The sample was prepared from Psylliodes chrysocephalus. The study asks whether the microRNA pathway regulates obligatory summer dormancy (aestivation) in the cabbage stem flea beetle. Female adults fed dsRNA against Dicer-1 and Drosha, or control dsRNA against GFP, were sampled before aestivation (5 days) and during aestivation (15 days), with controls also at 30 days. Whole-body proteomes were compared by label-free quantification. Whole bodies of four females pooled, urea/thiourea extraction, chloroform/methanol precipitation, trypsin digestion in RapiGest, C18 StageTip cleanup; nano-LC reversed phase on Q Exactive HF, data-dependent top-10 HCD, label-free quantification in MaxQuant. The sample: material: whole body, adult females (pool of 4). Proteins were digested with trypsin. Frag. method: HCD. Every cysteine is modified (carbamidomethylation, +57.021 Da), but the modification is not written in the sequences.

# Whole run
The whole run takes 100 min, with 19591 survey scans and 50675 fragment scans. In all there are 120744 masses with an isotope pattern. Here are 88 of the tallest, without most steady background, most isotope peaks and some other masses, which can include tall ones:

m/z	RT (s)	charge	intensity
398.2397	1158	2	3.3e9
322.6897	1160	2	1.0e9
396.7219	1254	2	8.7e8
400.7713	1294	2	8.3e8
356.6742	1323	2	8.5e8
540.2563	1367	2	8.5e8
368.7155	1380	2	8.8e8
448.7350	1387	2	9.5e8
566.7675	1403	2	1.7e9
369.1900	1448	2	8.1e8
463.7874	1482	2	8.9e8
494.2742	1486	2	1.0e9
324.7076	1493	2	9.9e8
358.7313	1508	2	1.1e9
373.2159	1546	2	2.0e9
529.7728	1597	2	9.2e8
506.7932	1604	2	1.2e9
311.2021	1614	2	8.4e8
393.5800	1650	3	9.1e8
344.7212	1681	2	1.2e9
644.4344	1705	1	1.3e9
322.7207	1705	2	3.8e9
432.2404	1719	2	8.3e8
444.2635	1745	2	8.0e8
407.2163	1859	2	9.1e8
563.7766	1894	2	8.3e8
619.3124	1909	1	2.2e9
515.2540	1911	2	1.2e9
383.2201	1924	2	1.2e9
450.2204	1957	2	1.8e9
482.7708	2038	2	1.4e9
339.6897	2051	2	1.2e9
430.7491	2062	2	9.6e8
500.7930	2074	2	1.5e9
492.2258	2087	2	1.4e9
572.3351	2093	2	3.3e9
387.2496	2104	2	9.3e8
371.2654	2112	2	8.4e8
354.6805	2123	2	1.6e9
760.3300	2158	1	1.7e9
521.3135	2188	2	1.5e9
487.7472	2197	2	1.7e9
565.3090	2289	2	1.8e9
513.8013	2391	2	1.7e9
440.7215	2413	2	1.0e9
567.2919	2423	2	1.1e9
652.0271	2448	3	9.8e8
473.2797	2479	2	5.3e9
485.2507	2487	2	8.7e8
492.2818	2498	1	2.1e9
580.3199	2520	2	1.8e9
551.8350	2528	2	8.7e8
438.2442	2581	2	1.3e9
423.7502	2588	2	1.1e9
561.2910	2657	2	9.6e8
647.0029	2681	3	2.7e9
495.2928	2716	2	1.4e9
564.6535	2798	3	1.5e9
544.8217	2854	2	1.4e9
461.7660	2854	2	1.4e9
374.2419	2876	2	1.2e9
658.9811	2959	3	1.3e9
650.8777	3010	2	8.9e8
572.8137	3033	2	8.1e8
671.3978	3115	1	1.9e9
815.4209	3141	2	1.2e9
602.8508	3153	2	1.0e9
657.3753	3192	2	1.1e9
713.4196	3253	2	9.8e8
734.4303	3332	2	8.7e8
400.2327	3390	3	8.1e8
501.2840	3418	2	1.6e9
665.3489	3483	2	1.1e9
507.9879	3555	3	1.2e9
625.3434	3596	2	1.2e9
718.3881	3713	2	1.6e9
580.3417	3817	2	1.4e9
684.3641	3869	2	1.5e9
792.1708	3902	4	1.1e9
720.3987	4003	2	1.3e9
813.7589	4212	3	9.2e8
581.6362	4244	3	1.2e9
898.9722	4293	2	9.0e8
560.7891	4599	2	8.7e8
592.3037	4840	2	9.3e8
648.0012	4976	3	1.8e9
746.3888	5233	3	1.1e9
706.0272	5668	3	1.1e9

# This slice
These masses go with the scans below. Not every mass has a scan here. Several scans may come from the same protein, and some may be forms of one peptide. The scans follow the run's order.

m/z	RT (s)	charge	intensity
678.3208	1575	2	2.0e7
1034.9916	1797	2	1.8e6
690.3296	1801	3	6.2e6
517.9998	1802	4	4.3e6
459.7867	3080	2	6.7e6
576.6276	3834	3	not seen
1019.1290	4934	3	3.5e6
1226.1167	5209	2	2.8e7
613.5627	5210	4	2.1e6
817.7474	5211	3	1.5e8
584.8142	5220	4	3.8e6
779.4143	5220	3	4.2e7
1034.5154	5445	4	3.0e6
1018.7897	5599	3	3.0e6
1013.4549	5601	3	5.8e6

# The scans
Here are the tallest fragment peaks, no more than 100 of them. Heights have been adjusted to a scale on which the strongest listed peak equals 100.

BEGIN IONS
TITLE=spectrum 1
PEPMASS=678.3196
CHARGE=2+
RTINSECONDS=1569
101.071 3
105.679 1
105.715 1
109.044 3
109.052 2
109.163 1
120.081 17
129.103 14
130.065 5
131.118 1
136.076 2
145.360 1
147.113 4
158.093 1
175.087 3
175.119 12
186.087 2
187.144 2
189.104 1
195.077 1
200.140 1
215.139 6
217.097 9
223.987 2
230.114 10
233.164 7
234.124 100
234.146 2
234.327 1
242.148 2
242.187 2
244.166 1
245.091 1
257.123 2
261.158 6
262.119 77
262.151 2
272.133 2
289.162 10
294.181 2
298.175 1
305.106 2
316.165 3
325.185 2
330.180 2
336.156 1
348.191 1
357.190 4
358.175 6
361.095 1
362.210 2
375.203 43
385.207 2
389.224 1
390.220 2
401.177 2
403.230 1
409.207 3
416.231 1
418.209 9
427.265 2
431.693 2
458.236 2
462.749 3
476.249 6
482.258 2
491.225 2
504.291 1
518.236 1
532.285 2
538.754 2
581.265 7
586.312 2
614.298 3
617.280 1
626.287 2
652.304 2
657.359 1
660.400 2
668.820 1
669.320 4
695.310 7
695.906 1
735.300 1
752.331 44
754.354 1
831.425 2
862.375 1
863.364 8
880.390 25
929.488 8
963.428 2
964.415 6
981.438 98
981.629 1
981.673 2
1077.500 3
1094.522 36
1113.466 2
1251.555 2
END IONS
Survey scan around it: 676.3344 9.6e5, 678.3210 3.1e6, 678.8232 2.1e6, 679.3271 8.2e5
Ions assigned: 234.124 a2, 981.438 y8, 262.119 b2, 752.331 y6, 375.203 b3, 1094.522 y9, 880.390 y7, 120.081 imm. F, 175.119 y1, 289.162 y2, 230.114 internal TQ, 863.364 y7-17, 695.310 y5, 233.164 internal FI-28, 581.265 y4, 215.139 internal IT, 261.158 internal FI, 964.415 y8-17, 358.175 b3-17, 476.249 b4, 357.190 b3-18, 669.320 precursor-18^2+, 1077.500 y9-17, 101.071 imm. Q, 187.144 internal IT-28, 538.754 y9-18^2+, 491.225 y8^2+, 431.693 y7-18^2+, 362.210 internal FIT, 186.087 internal QG, 272.133 y2-17, 963.428 y8-18, 401.177 y3-17, 136.076 imm. Y, 458.236 b4-18, 245.091 b2-17, 735.300 y6-17, 862.375 y7-18, 158.093 y1-17
First choice: NFITQGNYENR [99%]
Protein: Vacuolar proton pump subunit B (PSYICH_LOCUS592, A0A9P0CH32)

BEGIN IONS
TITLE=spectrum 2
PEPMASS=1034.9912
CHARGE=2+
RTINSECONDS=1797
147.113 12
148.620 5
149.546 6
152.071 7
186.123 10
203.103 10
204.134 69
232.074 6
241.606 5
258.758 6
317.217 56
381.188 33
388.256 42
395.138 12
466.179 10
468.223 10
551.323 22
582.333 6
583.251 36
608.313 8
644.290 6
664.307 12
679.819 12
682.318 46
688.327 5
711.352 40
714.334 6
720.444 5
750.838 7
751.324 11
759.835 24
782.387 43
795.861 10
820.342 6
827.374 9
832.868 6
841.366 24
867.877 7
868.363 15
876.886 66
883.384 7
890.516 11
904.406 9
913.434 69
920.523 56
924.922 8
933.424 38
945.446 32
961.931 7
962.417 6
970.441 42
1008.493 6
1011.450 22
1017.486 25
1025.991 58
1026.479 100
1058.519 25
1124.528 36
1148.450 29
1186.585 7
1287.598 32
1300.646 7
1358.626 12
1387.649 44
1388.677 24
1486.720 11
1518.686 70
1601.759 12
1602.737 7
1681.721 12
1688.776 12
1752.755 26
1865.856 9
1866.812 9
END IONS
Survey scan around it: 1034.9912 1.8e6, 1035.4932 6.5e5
Ions assigned: 1026.479 precursor-17^2+, 1518.686 b13, 204.134 y2, 913.434 y16^2+, 876.886 b15^2+, 1025.991 precursor-18^2+, 317.217 y3, 682.318 b6, 1387.649 y12, 782.387 y7, 388.256 y4, 711.352 y6, 933.424 b16^2+, 583.251 b5, 1124.528 b10, 381.188 b3, 945.446 y8, 1287.598 b11, 1752.755 b15, 1058.519 y9, 759.835 b13^2+, 841.366 b14^2+, 1011.450 b9, 551.323 y5, 868.363 b15-17^2+, 147.113 y1, 1688.776 y15, 1601.759 y14, 679.819 b12^2+, 664.307 b6-18, 1358.626 b12, 1681.721 b14, 395.138 internal YAC, 751.324 b7-18, 1486.720 y13, 186.123 y2-18, 468.223 b4, 1865.856 b16, 924.922 b16-17^2+, 883.384 b8, 867.877 b15-18^2+, 750.838 b13-18^2+, 1300.646 y11, 961.931 b17^2+, 1186.585 y10, 962.417 y17-17^2+, 232.074 internal AC, 832.868 b14-17^2+, 644.290 b11^2+
First choice: KDHSDVSNQLYACYAIGK [99%]
Protein: Vacuolar proton pump subunit B (PSYICH_LOCUS592, A0A9P0CH32)

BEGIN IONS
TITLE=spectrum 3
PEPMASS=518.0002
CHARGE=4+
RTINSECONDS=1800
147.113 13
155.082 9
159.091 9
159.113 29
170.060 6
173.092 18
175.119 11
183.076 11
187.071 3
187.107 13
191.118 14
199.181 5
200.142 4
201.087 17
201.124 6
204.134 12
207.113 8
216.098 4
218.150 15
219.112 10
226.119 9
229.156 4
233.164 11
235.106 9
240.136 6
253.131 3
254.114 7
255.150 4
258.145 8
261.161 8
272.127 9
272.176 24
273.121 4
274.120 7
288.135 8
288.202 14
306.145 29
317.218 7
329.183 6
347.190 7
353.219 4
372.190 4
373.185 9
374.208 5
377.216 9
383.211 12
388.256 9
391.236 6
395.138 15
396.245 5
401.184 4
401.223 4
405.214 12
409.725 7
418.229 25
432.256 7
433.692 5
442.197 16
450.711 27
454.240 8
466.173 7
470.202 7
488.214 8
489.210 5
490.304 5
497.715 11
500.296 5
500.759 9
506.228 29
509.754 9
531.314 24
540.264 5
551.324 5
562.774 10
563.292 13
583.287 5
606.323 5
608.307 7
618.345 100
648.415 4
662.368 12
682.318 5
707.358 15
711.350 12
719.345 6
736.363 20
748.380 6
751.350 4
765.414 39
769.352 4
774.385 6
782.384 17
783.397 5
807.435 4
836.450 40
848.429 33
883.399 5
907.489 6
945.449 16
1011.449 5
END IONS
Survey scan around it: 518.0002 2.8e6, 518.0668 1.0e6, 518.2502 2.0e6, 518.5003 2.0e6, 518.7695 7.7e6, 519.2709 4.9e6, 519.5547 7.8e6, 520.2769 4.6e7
Same neutral mass as scan 2, at another charge and at about the same time. Recurring here: that scan's y1, y2, y3, y4, y5, y6, y7 and y8.
Ions assigned: 159.113 y3^2+, 506.228 b9^2+, 782.384 y7, 442.197 b8^2+, 945.449 y8, 395.138 internal YAC, 187.107 y2-17, 147.113 y1, 711.350 y6, 405.214 internal QLY, 204.134 y2, 497.715 b9-17^2+, 562.774 b10^2+, 388.256 y4, 226.119 b2-18, 466.173 internal ACYA, 317.218 y3, 433.692 b8-17^2+, 551.324 y5, 1011.449 b9, 682.318 b6, 883.399 b8, 769.352 b7
First choice: KDHSDVSNQLYACYAIGK [99%]
Protein: Vacuolar proton pump subunit B (PSYICH_LOCUS592, A0A9P0CH32)
Likely also present: EAAFSLAEAK, 2+, precursor 518.77. Ions: 201.087 b2, 218.150 y2, 272.127 b3, 347.190 y3, 418.229 y4, 531.314 y5, 618.345 y6, 765.414 y7, 836.450 y8, 907.489 y9

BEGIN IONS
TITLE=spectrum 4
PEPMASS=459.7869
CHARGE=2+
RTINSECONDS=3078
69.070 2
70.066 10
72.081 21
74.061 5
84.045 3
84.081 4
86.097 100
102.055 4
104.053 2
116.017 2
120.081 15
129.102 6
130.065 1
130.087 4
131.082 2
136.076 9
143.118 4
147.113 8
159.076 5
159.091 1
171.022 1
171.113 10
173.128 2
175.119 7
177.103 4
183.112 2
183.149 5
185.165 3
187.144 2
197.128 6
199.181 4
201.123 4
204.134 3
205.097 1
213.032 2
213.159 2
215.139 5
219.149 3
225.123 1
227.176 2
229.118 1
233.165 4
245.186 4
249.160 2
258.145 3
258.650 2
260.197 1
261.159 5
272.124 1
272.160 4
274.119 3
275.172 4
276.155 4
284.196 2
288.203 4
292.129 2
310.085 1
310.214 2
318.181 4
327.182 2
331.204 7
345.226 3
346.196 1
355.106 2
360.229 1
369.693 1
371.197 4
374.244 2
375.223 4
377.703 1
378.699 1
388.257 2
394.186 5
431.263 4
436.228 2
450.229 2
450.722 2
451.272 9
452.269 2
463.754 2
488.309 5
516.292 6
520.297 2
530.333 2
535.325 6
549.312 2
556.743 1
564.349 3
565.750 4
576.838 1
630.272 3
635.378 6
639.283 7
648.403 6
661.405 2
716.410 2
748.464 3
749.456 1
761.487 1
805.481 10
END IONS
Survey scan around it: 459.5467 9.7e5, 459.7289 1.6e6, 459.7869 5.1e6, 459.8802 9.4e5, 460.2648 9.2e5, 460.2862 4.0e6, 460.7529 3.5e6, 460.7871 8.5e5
Ions assigned: 86.097 imm. L/I, 72.081 imm. V, 120.081 imm. F, 805.481 y7, 171.113 b2, 451.272 precursor-17^2+, 147.113 y1, 635.378 y5, 129.102 y1-18, 261.159 internal LF, 488.309 y4, 233.165 internal LF-28, 276.155 y2, 375.223 y3, 318.181 internal GLF, 143.118 a2, 84.081 imm. K-17, 201.123 internal VE-28, 102.055 imm. E, 431.263 b4, 130.087 y1-17, 258.145 y2-18, 84.045 imm. E-18, 185.165 internal LV-28, 748.464 y6, 374.244 internal LFL, 213.159 internal LV, 284.196 b3, 360.229 internal FLV, 229.118 internal VE
First choice: IGLFLVEK [99%]
Protein: C-type lectin domain-containing protein (PSYICH_LOCUS374, A0A9P0G252)

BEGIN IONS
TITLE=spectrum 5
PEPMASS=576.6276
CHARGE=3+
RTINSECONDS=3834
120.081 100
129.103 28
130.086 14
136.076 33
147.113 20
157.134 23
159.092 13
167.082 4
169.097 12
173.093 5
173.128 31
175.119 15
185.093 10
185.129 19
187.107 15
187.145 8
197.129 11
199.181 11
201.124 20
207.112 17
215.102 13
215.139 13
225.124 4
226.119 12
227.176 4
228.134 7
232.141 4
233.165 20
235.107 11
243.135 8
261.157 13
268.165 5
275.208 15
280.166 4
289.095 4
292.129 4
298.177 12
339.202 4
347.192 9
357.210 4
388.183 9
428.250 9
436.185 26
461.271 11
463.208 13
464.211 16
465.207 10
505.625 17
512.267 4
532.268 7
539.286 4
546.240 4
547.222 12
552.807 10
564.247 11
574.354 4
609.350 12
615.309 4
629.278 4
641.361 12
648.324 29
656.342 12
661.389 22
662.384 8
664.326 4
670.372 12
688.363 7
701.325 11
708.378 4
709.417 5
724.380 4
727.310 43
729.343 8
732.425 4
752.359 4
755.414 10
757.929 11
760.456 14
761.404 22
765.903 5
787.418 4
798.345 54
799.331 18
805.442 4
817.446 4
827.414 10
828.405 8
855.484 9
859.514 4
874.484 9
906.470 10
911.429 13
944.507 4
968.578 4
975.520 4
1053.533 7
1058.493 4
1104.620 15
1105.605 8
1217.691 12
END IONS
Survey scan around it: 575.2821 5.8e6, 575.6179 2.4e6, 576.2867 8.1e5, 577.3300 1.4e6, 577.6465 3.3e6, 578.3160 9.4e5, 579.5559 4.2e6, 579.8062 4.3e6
Ions assigned: 120.081 imm. F, 798.345 y6, 727.310 y5, 136.076 imm. Y, 129.103 y1-18, 436.185 y3, 157.134 a2, 147.113 y1, 185.129 b2, 130.086 y1-17, 911.429 y7, 670.372 b7, 547.222 y4-17, 564.247 y4, 817.446 b8, 1058.493 y8, 357.210 internal ALTA, 546.240 y4-18
First choice: LALTAAEFLAYQCEK [99%]
Protein: Vacuolar proton pump subunit B (PSYICH_LOCUS592, A0A9P0CH32)

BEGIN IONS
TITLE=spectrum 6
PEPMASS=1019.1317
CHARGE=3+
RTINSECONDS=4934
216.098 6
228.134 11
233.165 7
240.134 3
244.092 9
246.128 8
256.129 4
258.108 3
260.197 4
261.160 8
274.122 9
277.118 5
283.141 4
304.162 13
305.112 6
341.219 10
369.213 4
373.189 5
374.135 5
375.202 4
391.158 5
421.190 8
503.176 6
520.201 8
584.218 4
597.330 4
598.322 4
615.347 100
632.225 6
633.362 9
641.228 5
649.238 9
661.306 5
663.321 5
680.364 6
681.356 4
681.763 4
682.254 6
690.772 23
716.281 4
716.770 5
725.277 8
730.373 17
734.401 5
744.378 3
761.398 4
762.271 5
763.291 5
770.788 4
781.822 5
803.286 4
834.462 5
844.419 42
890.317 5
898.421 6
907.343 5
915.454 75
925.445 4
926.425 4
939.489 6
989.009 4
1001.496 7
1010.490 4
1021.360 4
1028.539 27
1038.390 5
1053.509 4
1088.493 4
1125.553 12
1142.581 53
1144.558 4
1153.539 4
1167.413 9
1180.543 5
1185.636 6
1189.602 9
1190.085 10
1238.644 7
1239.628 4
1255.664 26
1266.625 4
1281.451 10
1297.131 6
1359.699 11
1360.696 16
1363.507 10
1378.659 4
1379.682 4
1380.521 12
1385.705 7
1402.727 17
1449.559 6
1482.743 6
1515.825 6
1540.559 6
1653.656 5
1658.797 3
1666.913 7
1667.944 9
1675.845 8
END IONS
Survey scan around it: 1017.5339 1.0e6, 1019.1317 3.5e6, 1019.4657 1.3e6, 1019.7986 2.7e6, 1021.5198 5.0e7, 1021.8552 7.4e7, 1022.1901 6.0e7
Ions assigned: 615.347 y5, 915.454 y8, 1142.581 y10, 844.419 y7, 1028.539 y9, 1255.664 y11, 730.373 y6, 1402.727 y12, 304.162 y2, 1125.553 y10-17, 1380.521 b12, 228.134 internal LN, 1363.507 b12-17, 341.219 internal LNL, 1281.451 b11, 244.092 b2, 274.122 internal CL, 649.238 b5, 1167.413 b10, 421.190 internal CLF, 261.160 internal LF, 520.201 b4, 246.128 internal CL-28, 1675.845 y14, 1385.705 y12-17, 1238.644 y11-17, 233.165 internal LF-28, 632.225 b5-17, 1540.559 b13, 216.098 a2, 503.176 b4-17, 898.421 y8-17, 1515.825 y13, 391.158 b3, 907.343 b8, 374.135 b3-17, 373.189 internal VCL, 1038.390 b9, 277.118 internal FE, 890.317 b8-17, 763.291 b6, 1653.656 b14, 375.202 internal FLN, 1021.360 b9-17, 597.330 y5-18, 598.322 y5-17, 803.286 b7-17, 1658.797 y14-17
First choice: QDFEENGSMENVCLFLNLANDPTIER [99%]
Protein: Vacuolar proton pump subunit B (PSYICH_LOCUS592, A0A9P0CH32)

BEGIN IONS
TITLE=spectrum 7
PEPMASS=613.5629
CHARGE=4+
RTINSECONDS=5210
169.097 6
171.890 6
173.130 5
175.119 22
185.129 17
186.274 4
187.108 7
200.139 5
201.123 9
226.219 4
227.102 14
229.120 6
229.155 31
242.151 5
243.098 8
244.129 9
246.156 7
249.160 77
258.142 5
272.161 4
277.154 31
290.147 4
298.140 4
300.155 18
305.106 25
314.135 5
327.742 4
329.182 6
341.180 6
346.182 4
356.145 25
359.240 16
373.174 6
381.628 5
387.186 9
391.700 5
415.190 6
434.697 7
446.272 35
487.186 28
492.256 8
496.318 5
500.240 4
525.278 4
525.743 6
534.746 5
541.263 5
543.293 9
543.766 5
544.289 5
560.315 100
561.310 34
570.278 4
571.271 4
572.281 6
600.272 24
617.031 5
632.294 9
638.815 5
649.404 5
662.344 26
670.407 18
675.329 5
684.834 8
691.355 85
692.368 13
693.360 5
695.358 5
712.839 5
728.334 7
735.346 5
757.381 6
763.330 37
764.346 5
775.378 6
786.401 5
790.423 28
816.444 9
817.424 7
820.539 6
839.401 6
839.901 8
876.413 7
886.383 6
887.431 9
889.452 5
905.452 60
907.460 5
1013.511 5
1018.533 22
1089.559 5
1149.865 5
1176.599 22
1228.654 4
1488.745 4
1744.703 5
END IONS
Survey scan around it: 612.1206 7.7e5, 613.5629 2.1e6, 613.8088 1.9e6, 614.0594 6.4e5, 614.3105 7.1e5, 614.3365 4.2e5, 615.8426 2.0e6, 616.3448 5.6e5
Ions assigned: 560.315 y5, 691.355 y6, 249.160 a2, 905.452 y8, 763.330 b6, 446.272 y4, 277.154 b2, 487.186 internal PEEM, 790.423 y7, 356.145 internal PEE, 600.272 internal PEEMI, 175.119 y1, 1018.533 y9, 1176.599 y11, 300.155 internal AID, 185.129 internal AI, 359.240 y3, 227.102 internal PE, 632.294 b5, 387.186 internal SAID, 543.293 y5-17, 201.123 internal IS, 246.156 y2, 876.413 b7, 329.182 internal GISA, 173.130 internal IS-28, 242.151 internal IQ, 346.182 y6^2+, 272.161 internal TGI
First choice: IYPEEMIQTGISAIDVMNSIAR [99%]
Protein: Vacuolar proton pump subunit B (PSYICH_LOCUS592, A0A9P0CH32)

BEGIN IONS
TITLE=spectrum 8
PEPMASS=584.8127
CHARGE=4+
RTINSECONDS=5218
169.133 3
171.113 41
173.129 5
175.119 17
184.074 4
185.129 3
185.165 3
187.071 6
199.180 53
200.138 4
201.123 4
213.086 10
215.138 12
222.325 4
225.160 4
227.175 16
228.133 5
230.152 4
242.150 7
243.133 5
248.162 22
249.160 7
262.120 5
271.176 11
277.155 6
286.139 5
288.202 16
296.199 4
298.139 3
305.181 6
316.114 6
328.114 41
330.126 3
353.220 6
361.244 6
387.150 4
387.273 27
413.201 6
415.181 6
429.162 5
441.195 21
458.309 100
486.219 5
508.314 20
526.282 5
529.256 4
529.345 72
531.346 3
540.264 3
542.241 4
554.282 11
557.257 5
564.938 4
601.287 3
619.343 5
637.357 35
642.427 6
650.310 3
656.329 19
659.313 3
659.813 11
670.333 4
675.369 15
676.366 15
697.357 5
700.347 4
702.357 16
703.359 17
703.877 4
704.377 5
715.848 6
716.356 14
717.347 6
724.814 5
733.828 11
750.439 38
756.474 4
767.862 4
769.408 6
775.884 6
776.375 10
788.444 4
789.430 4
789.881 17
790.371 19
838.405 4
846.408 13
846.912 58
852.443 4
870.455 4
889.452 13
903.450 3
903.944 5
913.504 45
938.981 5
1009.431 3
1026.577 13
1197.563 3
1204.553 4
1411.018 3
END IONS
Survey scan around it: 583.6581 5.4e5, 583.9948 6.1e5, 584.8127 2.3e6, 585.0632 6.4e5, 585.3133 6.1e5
Ions assigned: 913.504 y7, 328.114 internal PDD, 171.113 b2, 750.439 y6, 637.357 y5, 248.162 y2, 441.195 internal PDDL, 508.314 y4, 656.329 b7, 676.366 y11-18^2+, 1026.577 y8, 554.282 internal PDDLL, 769.408 b8, 316.114 internal GEE, 717.347 internal PDDLLY, 415.181 internal VGEE, 361.244 y3, 429.162 internal TPDD, 619.343 y5-18, 286.139 internal VGE, 852.443 b9-18, 387.150 internal GEEA, 870.455 b9, 230.152 y2-18, 1197.563 b12
First choice: AVVGEEALTPDDLLYLEFLTK [99%]
Protein: Vacuolar proton pump subunit B (PSYICH_LOCUS592, A0A9P0CH32)

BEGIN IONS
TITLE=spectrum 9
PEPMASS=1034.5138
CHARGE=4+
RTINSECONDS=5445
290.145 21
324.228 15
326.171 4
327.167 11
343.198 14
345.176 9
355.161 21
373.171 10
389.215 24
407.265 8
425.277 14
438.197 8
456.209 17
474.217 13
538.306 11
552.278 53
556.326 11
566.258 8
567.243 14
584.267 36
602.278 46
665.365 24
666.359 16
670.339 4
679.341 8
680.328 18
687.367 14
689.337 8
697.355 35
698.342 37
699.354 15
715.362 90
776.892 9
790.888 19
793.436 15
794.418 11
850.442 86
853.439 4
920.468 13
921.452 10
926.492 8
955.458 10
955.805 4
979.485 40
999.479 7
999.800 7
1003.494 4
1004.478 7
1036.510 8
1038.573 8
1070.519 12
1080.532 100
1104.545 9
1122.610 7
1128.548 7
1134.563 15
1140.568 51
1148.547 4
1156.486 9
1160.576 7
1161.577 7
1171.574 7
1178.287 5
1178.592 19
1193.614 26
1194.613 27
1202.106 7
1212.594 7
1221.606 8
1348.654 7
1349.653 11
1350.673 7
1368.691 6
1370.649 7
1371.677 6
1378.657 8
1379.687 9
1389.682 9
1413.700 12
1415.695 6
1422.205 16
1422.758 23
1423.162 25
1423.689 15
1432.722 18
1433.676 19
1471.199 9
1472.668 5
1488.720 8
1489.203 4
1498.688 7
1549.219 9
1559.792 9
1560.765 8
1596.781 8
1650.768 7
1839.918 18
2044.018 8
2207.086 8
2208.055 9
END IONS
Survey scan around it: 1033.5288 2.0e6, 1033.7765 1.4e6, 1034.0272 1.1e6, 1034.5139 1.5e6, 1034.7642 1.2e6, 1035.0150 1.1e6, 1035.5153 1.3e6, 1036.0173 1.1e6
Ions assigned: 1080.532 y9, 850.442 y7, 552.278 y4, 979.485 y8, 698.342 y12-18^2+, 584.267 b6-17, 697.355 b7-17, 1194.613 y10 13C, 1193.614 y10, 665.365 y5, 389.215 y3, 355.161 b4-17, 290.145 y2, 1433.676 y25^2+, 1839.918 y16, 456.209 b5-17, 324.228 internal IPI, 425.277 internal PILT, 343.198 internal ITQ, 920.468 y16^2+, 1413.700 y12, 1221.606 y32^3+, 999.800 y26^3+, 326.171 internal IPD, 670.339 y11-17^2+
First choice: NGSITQIPILTMPNDDITHPIPDLTGYITEGQIYVDR, carrying an aluminium ion in place of three protons (+23.958 Da) at an undetermined site [40%]; none of these [60%]
Protein: Vacuolar proton pump subunit B (PSYICH_LOCUS592, A0A9P0CH32), if the peptide is right

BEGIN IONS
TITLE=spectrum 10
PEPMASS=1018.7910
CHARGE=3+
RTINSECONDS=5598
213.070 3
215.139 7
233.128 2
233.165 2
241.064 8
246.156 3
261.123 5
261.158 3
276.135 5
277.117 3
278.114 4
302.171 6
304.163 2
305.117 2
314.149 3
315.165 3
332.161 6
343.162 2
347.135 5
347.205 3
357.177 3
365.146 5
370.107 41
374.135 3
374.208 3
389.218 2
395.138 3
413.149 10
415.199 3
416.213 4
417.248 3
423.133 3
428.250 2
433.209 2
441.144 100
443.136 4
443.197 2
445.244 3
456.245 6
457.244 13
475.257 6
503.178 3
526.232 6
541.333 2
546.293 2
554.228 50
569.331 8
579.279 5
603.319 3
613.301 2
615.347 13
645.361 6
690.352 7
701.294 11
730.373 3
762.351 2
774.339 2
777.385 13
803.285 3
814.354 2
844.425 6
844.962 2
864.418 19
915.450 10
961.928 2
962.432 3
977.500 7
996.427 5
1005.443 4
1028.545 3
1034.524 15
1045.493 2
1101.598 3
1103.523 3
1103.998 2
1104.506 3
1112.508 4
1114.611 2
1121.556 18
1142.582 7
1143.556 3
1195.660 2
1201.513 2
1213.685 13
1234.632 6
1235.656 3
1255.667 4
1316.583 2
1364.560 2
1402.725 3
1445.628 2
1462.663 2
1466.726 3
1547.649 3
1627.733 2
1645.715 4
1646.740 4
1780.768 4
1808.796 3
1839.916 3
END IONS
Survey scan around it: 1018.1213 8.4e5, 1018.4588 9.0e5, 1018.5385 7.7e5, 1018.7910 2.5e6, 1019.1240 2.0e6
Ions assigned: 615.347 y5, 915.450 y8, 1142.582 y10, 844.425 y7, 1255.667 y11, 1028.545 y9, 503.178 b4-17, 417.248 y3, 374.135 b3-17, 730.373 y6, 803.285 b7-17, 357.177 y6-17^2+, 1402.725 y12, 304.163 y2
First choice: QDFEENGSM[Oxidation]EN[Ammonia-loss]VCLFLNLANDPTIER [20%]; QDFEEN[Ammonia-loss]GSM[Oxidation]ENVCLFLNLANDPTIER [10%]; Q[Ammonia-loss]DFEENGSM[Oxidation]ENVCLFLNLANDPTIER [5%]; none of these [65%]
Protein: Vacuolar proton pump subunit B (PSYICH_LOCUS592, A0A9P0CH32), if the peptide is right

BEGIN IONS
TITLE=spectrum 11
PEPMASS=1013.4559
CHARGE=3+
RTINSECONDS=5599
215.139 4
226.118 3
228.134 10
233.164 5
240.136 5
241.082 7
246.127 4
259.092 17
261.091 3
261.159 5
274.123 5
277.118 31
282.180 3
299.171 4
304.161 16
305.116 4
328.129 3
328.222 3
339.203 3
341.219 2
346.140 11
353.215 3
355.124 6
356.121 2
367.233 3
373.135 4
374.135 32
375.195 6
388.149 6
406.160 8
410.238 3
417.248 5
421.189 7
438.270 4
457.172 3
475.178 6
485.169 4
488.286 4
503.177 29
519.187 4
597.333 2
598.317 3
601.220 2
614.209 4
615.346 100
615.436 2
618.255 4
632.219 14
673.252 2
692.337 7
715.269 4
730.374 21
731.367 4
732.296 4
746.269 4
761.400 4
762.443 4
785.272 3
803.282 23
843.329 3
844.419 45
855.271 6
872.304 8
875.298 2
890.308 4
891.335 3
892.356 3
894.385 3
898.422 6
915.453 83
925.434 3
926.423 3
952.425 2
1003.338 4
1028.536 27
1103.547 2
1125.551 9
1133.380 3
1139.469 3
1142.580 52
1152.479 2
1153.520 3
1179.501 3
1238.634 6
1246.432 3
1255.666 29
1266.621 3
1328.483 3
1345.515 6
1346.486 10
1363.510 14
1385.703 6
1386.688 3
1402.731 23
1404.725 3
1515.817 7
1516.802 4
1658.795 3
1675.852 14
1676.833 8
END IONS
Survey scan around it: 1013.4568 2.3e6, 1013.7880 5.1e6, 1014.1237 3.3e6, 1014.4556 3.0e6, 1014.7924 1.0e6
Compared with scan 6, this peptide measures about 17.03 Da lighter. Shared peaks include that scan's y7, y8, y9, y10, y11, y12, y13 and y14. Moved by the same mass: scan 6's b3 to 374.135, b4 to 503.177, b5 to 632.219, b6 to 746.269, b8 to 890.308.
Ions assigned: 615.346 y5, 915.453 y8, 1142.580 y10, 844.419 y7, 374.135 b3, 277.118 internal FE, 1255.666 y11, 503.177 b4, 1028.536 y9, 803.282 b7, 1402.731 y12, 730.374 y6, 259.092 internal EE, 304.161 y2, 632.219 b5, 1675.852 y14, 1363.510 b12, 346.140 a3, 1346.486 b12-17, 228.134 internal LN, 1125.551 y10-17, 872.304 b8-18, 406.160 internal FEE, 241.082 internal EE-18, 1515.817 y13, 421.189 internal CLF, 1238.634 y11-17, 388.149 internal ENGS, 1385.703 y12-17, 355.124 internal EEN-18, 898.422 y8-17, 274.123 internal CL, 417.248 y3, 261.159 internal LF, 233.164 internal LF-28, 373.135 internal EEN, 890.308 b8, 246.127 internal CL-28, 299.171 y5-18^2+, 614.209 b5-18, 485.169 b4-18, 746.269 b6, 1003.338 b9-18, 215.139 internal TI, 488.286 internal LFLN, 598.317 y5-17, 785.272 b7-18, 1246.432 b11-18, 1133.380 b10-17, 261.091 internal ME, 341.219 internal LNL, 356.121 b3-18, 597.333 y5-18
First choice: [Gln->pyro-Glu]-QDFEENGSMENVCLFLNLANDPTIER [99%]
Protein: Vacuolar proton pump subunit B (PSYICH_LOCUS592, A0A9P0CH32)

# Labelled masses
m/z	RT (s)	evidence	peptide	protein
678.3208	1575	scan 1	NFITQGNYENR	Vacuolar proton pump subunit B (A0A9P0CH32)
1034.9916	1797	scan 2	KDHSDVSNQLYACYAIGK	Vacuolar proton pump subunit B (A0A9P0CH32)
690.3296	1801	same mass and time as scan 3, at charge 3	KDHSDVSNQLYACYAIGK	Vacuolar proton pump subunit B (A0A9P0CH32)
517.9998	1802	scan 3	KDHSDVSNQLYACYAIGK	Vacuolar proton pump subunit B (A0A9P0CH32)
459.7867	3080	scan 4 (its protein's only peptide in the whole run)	IGLFLVEK	C-type lectin domain-containing protein (A0A9P0G252) (rests on one peptide)
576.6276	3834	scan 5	LALTAAEFLAYQCEK	Vacuolar proton pump subunit B (A0A9P0CH32)
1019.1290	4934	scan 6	QDFEENGSMENVCLFLNLANDPTIER	Vacuolar proton pump subunit B (A0A9P0CH32)
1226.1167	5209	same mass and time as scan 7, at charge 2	IYPEEMIQTGISAIDVMNSIAR	Vacuolar proton pump subunit B (A0A9P0CH32)
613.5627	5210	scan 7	IYPEEMIQTGISAIDVMNSIAR	Vacuolar proton pump subunit B (A0A9P0CH32)
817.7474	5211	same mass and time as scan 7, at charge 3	IYPEEMIQTGISAIDVMNSIAR	Vacuolar proton pump subunit B (A0A9P0CH32)
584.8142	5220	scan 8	AVVGEEALTPDDLLYLEFLTK	Vacuolar proton pump subunit B (A0A9P0CH32)
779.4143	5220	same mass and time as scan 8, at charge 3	AVVGEEALTPDDLLYLEFLTK	Vacuolar proton pump subunit B (A0A9P0CH32)
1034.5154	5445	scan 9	NGSITQIPILTMPNDDITHPIPDLTGYITEGQIYVDR and an aluminium ion in place of three protons (+23.958 Da), position not fixed by the fragments (only a guess)	Vacuolar proton pump subunit B (A0A9P0CH32), if the peptide is right
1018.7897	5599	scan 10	QDFEENGSM[Oxidation]EN[Ammonia-loss]VCLFLNLANDPTIER (only a guess)	Vacuolar proton pump subunit B (A0A9P0CH32), if the peptide is right
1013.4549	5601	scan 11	[Gln->pyro-Glu]-QDFEENGSMENVCLFLNLANDPTIER	Vacuolar proton pump subunit B (A0A9P0CH32)

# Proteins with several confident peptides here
- Scans 1, 2, 3, 5, 6, 7, 8 and 11: 6 peptides of Vacuolar proton pump subunit B (PSYICH_LOCUS592, A0A9P0CH32). These scans cover residues 149-170, 232-257, 263-277, 399-416, 423-443 and 447-457 of its 496 residues. Scans 9 and 10 may belong here too.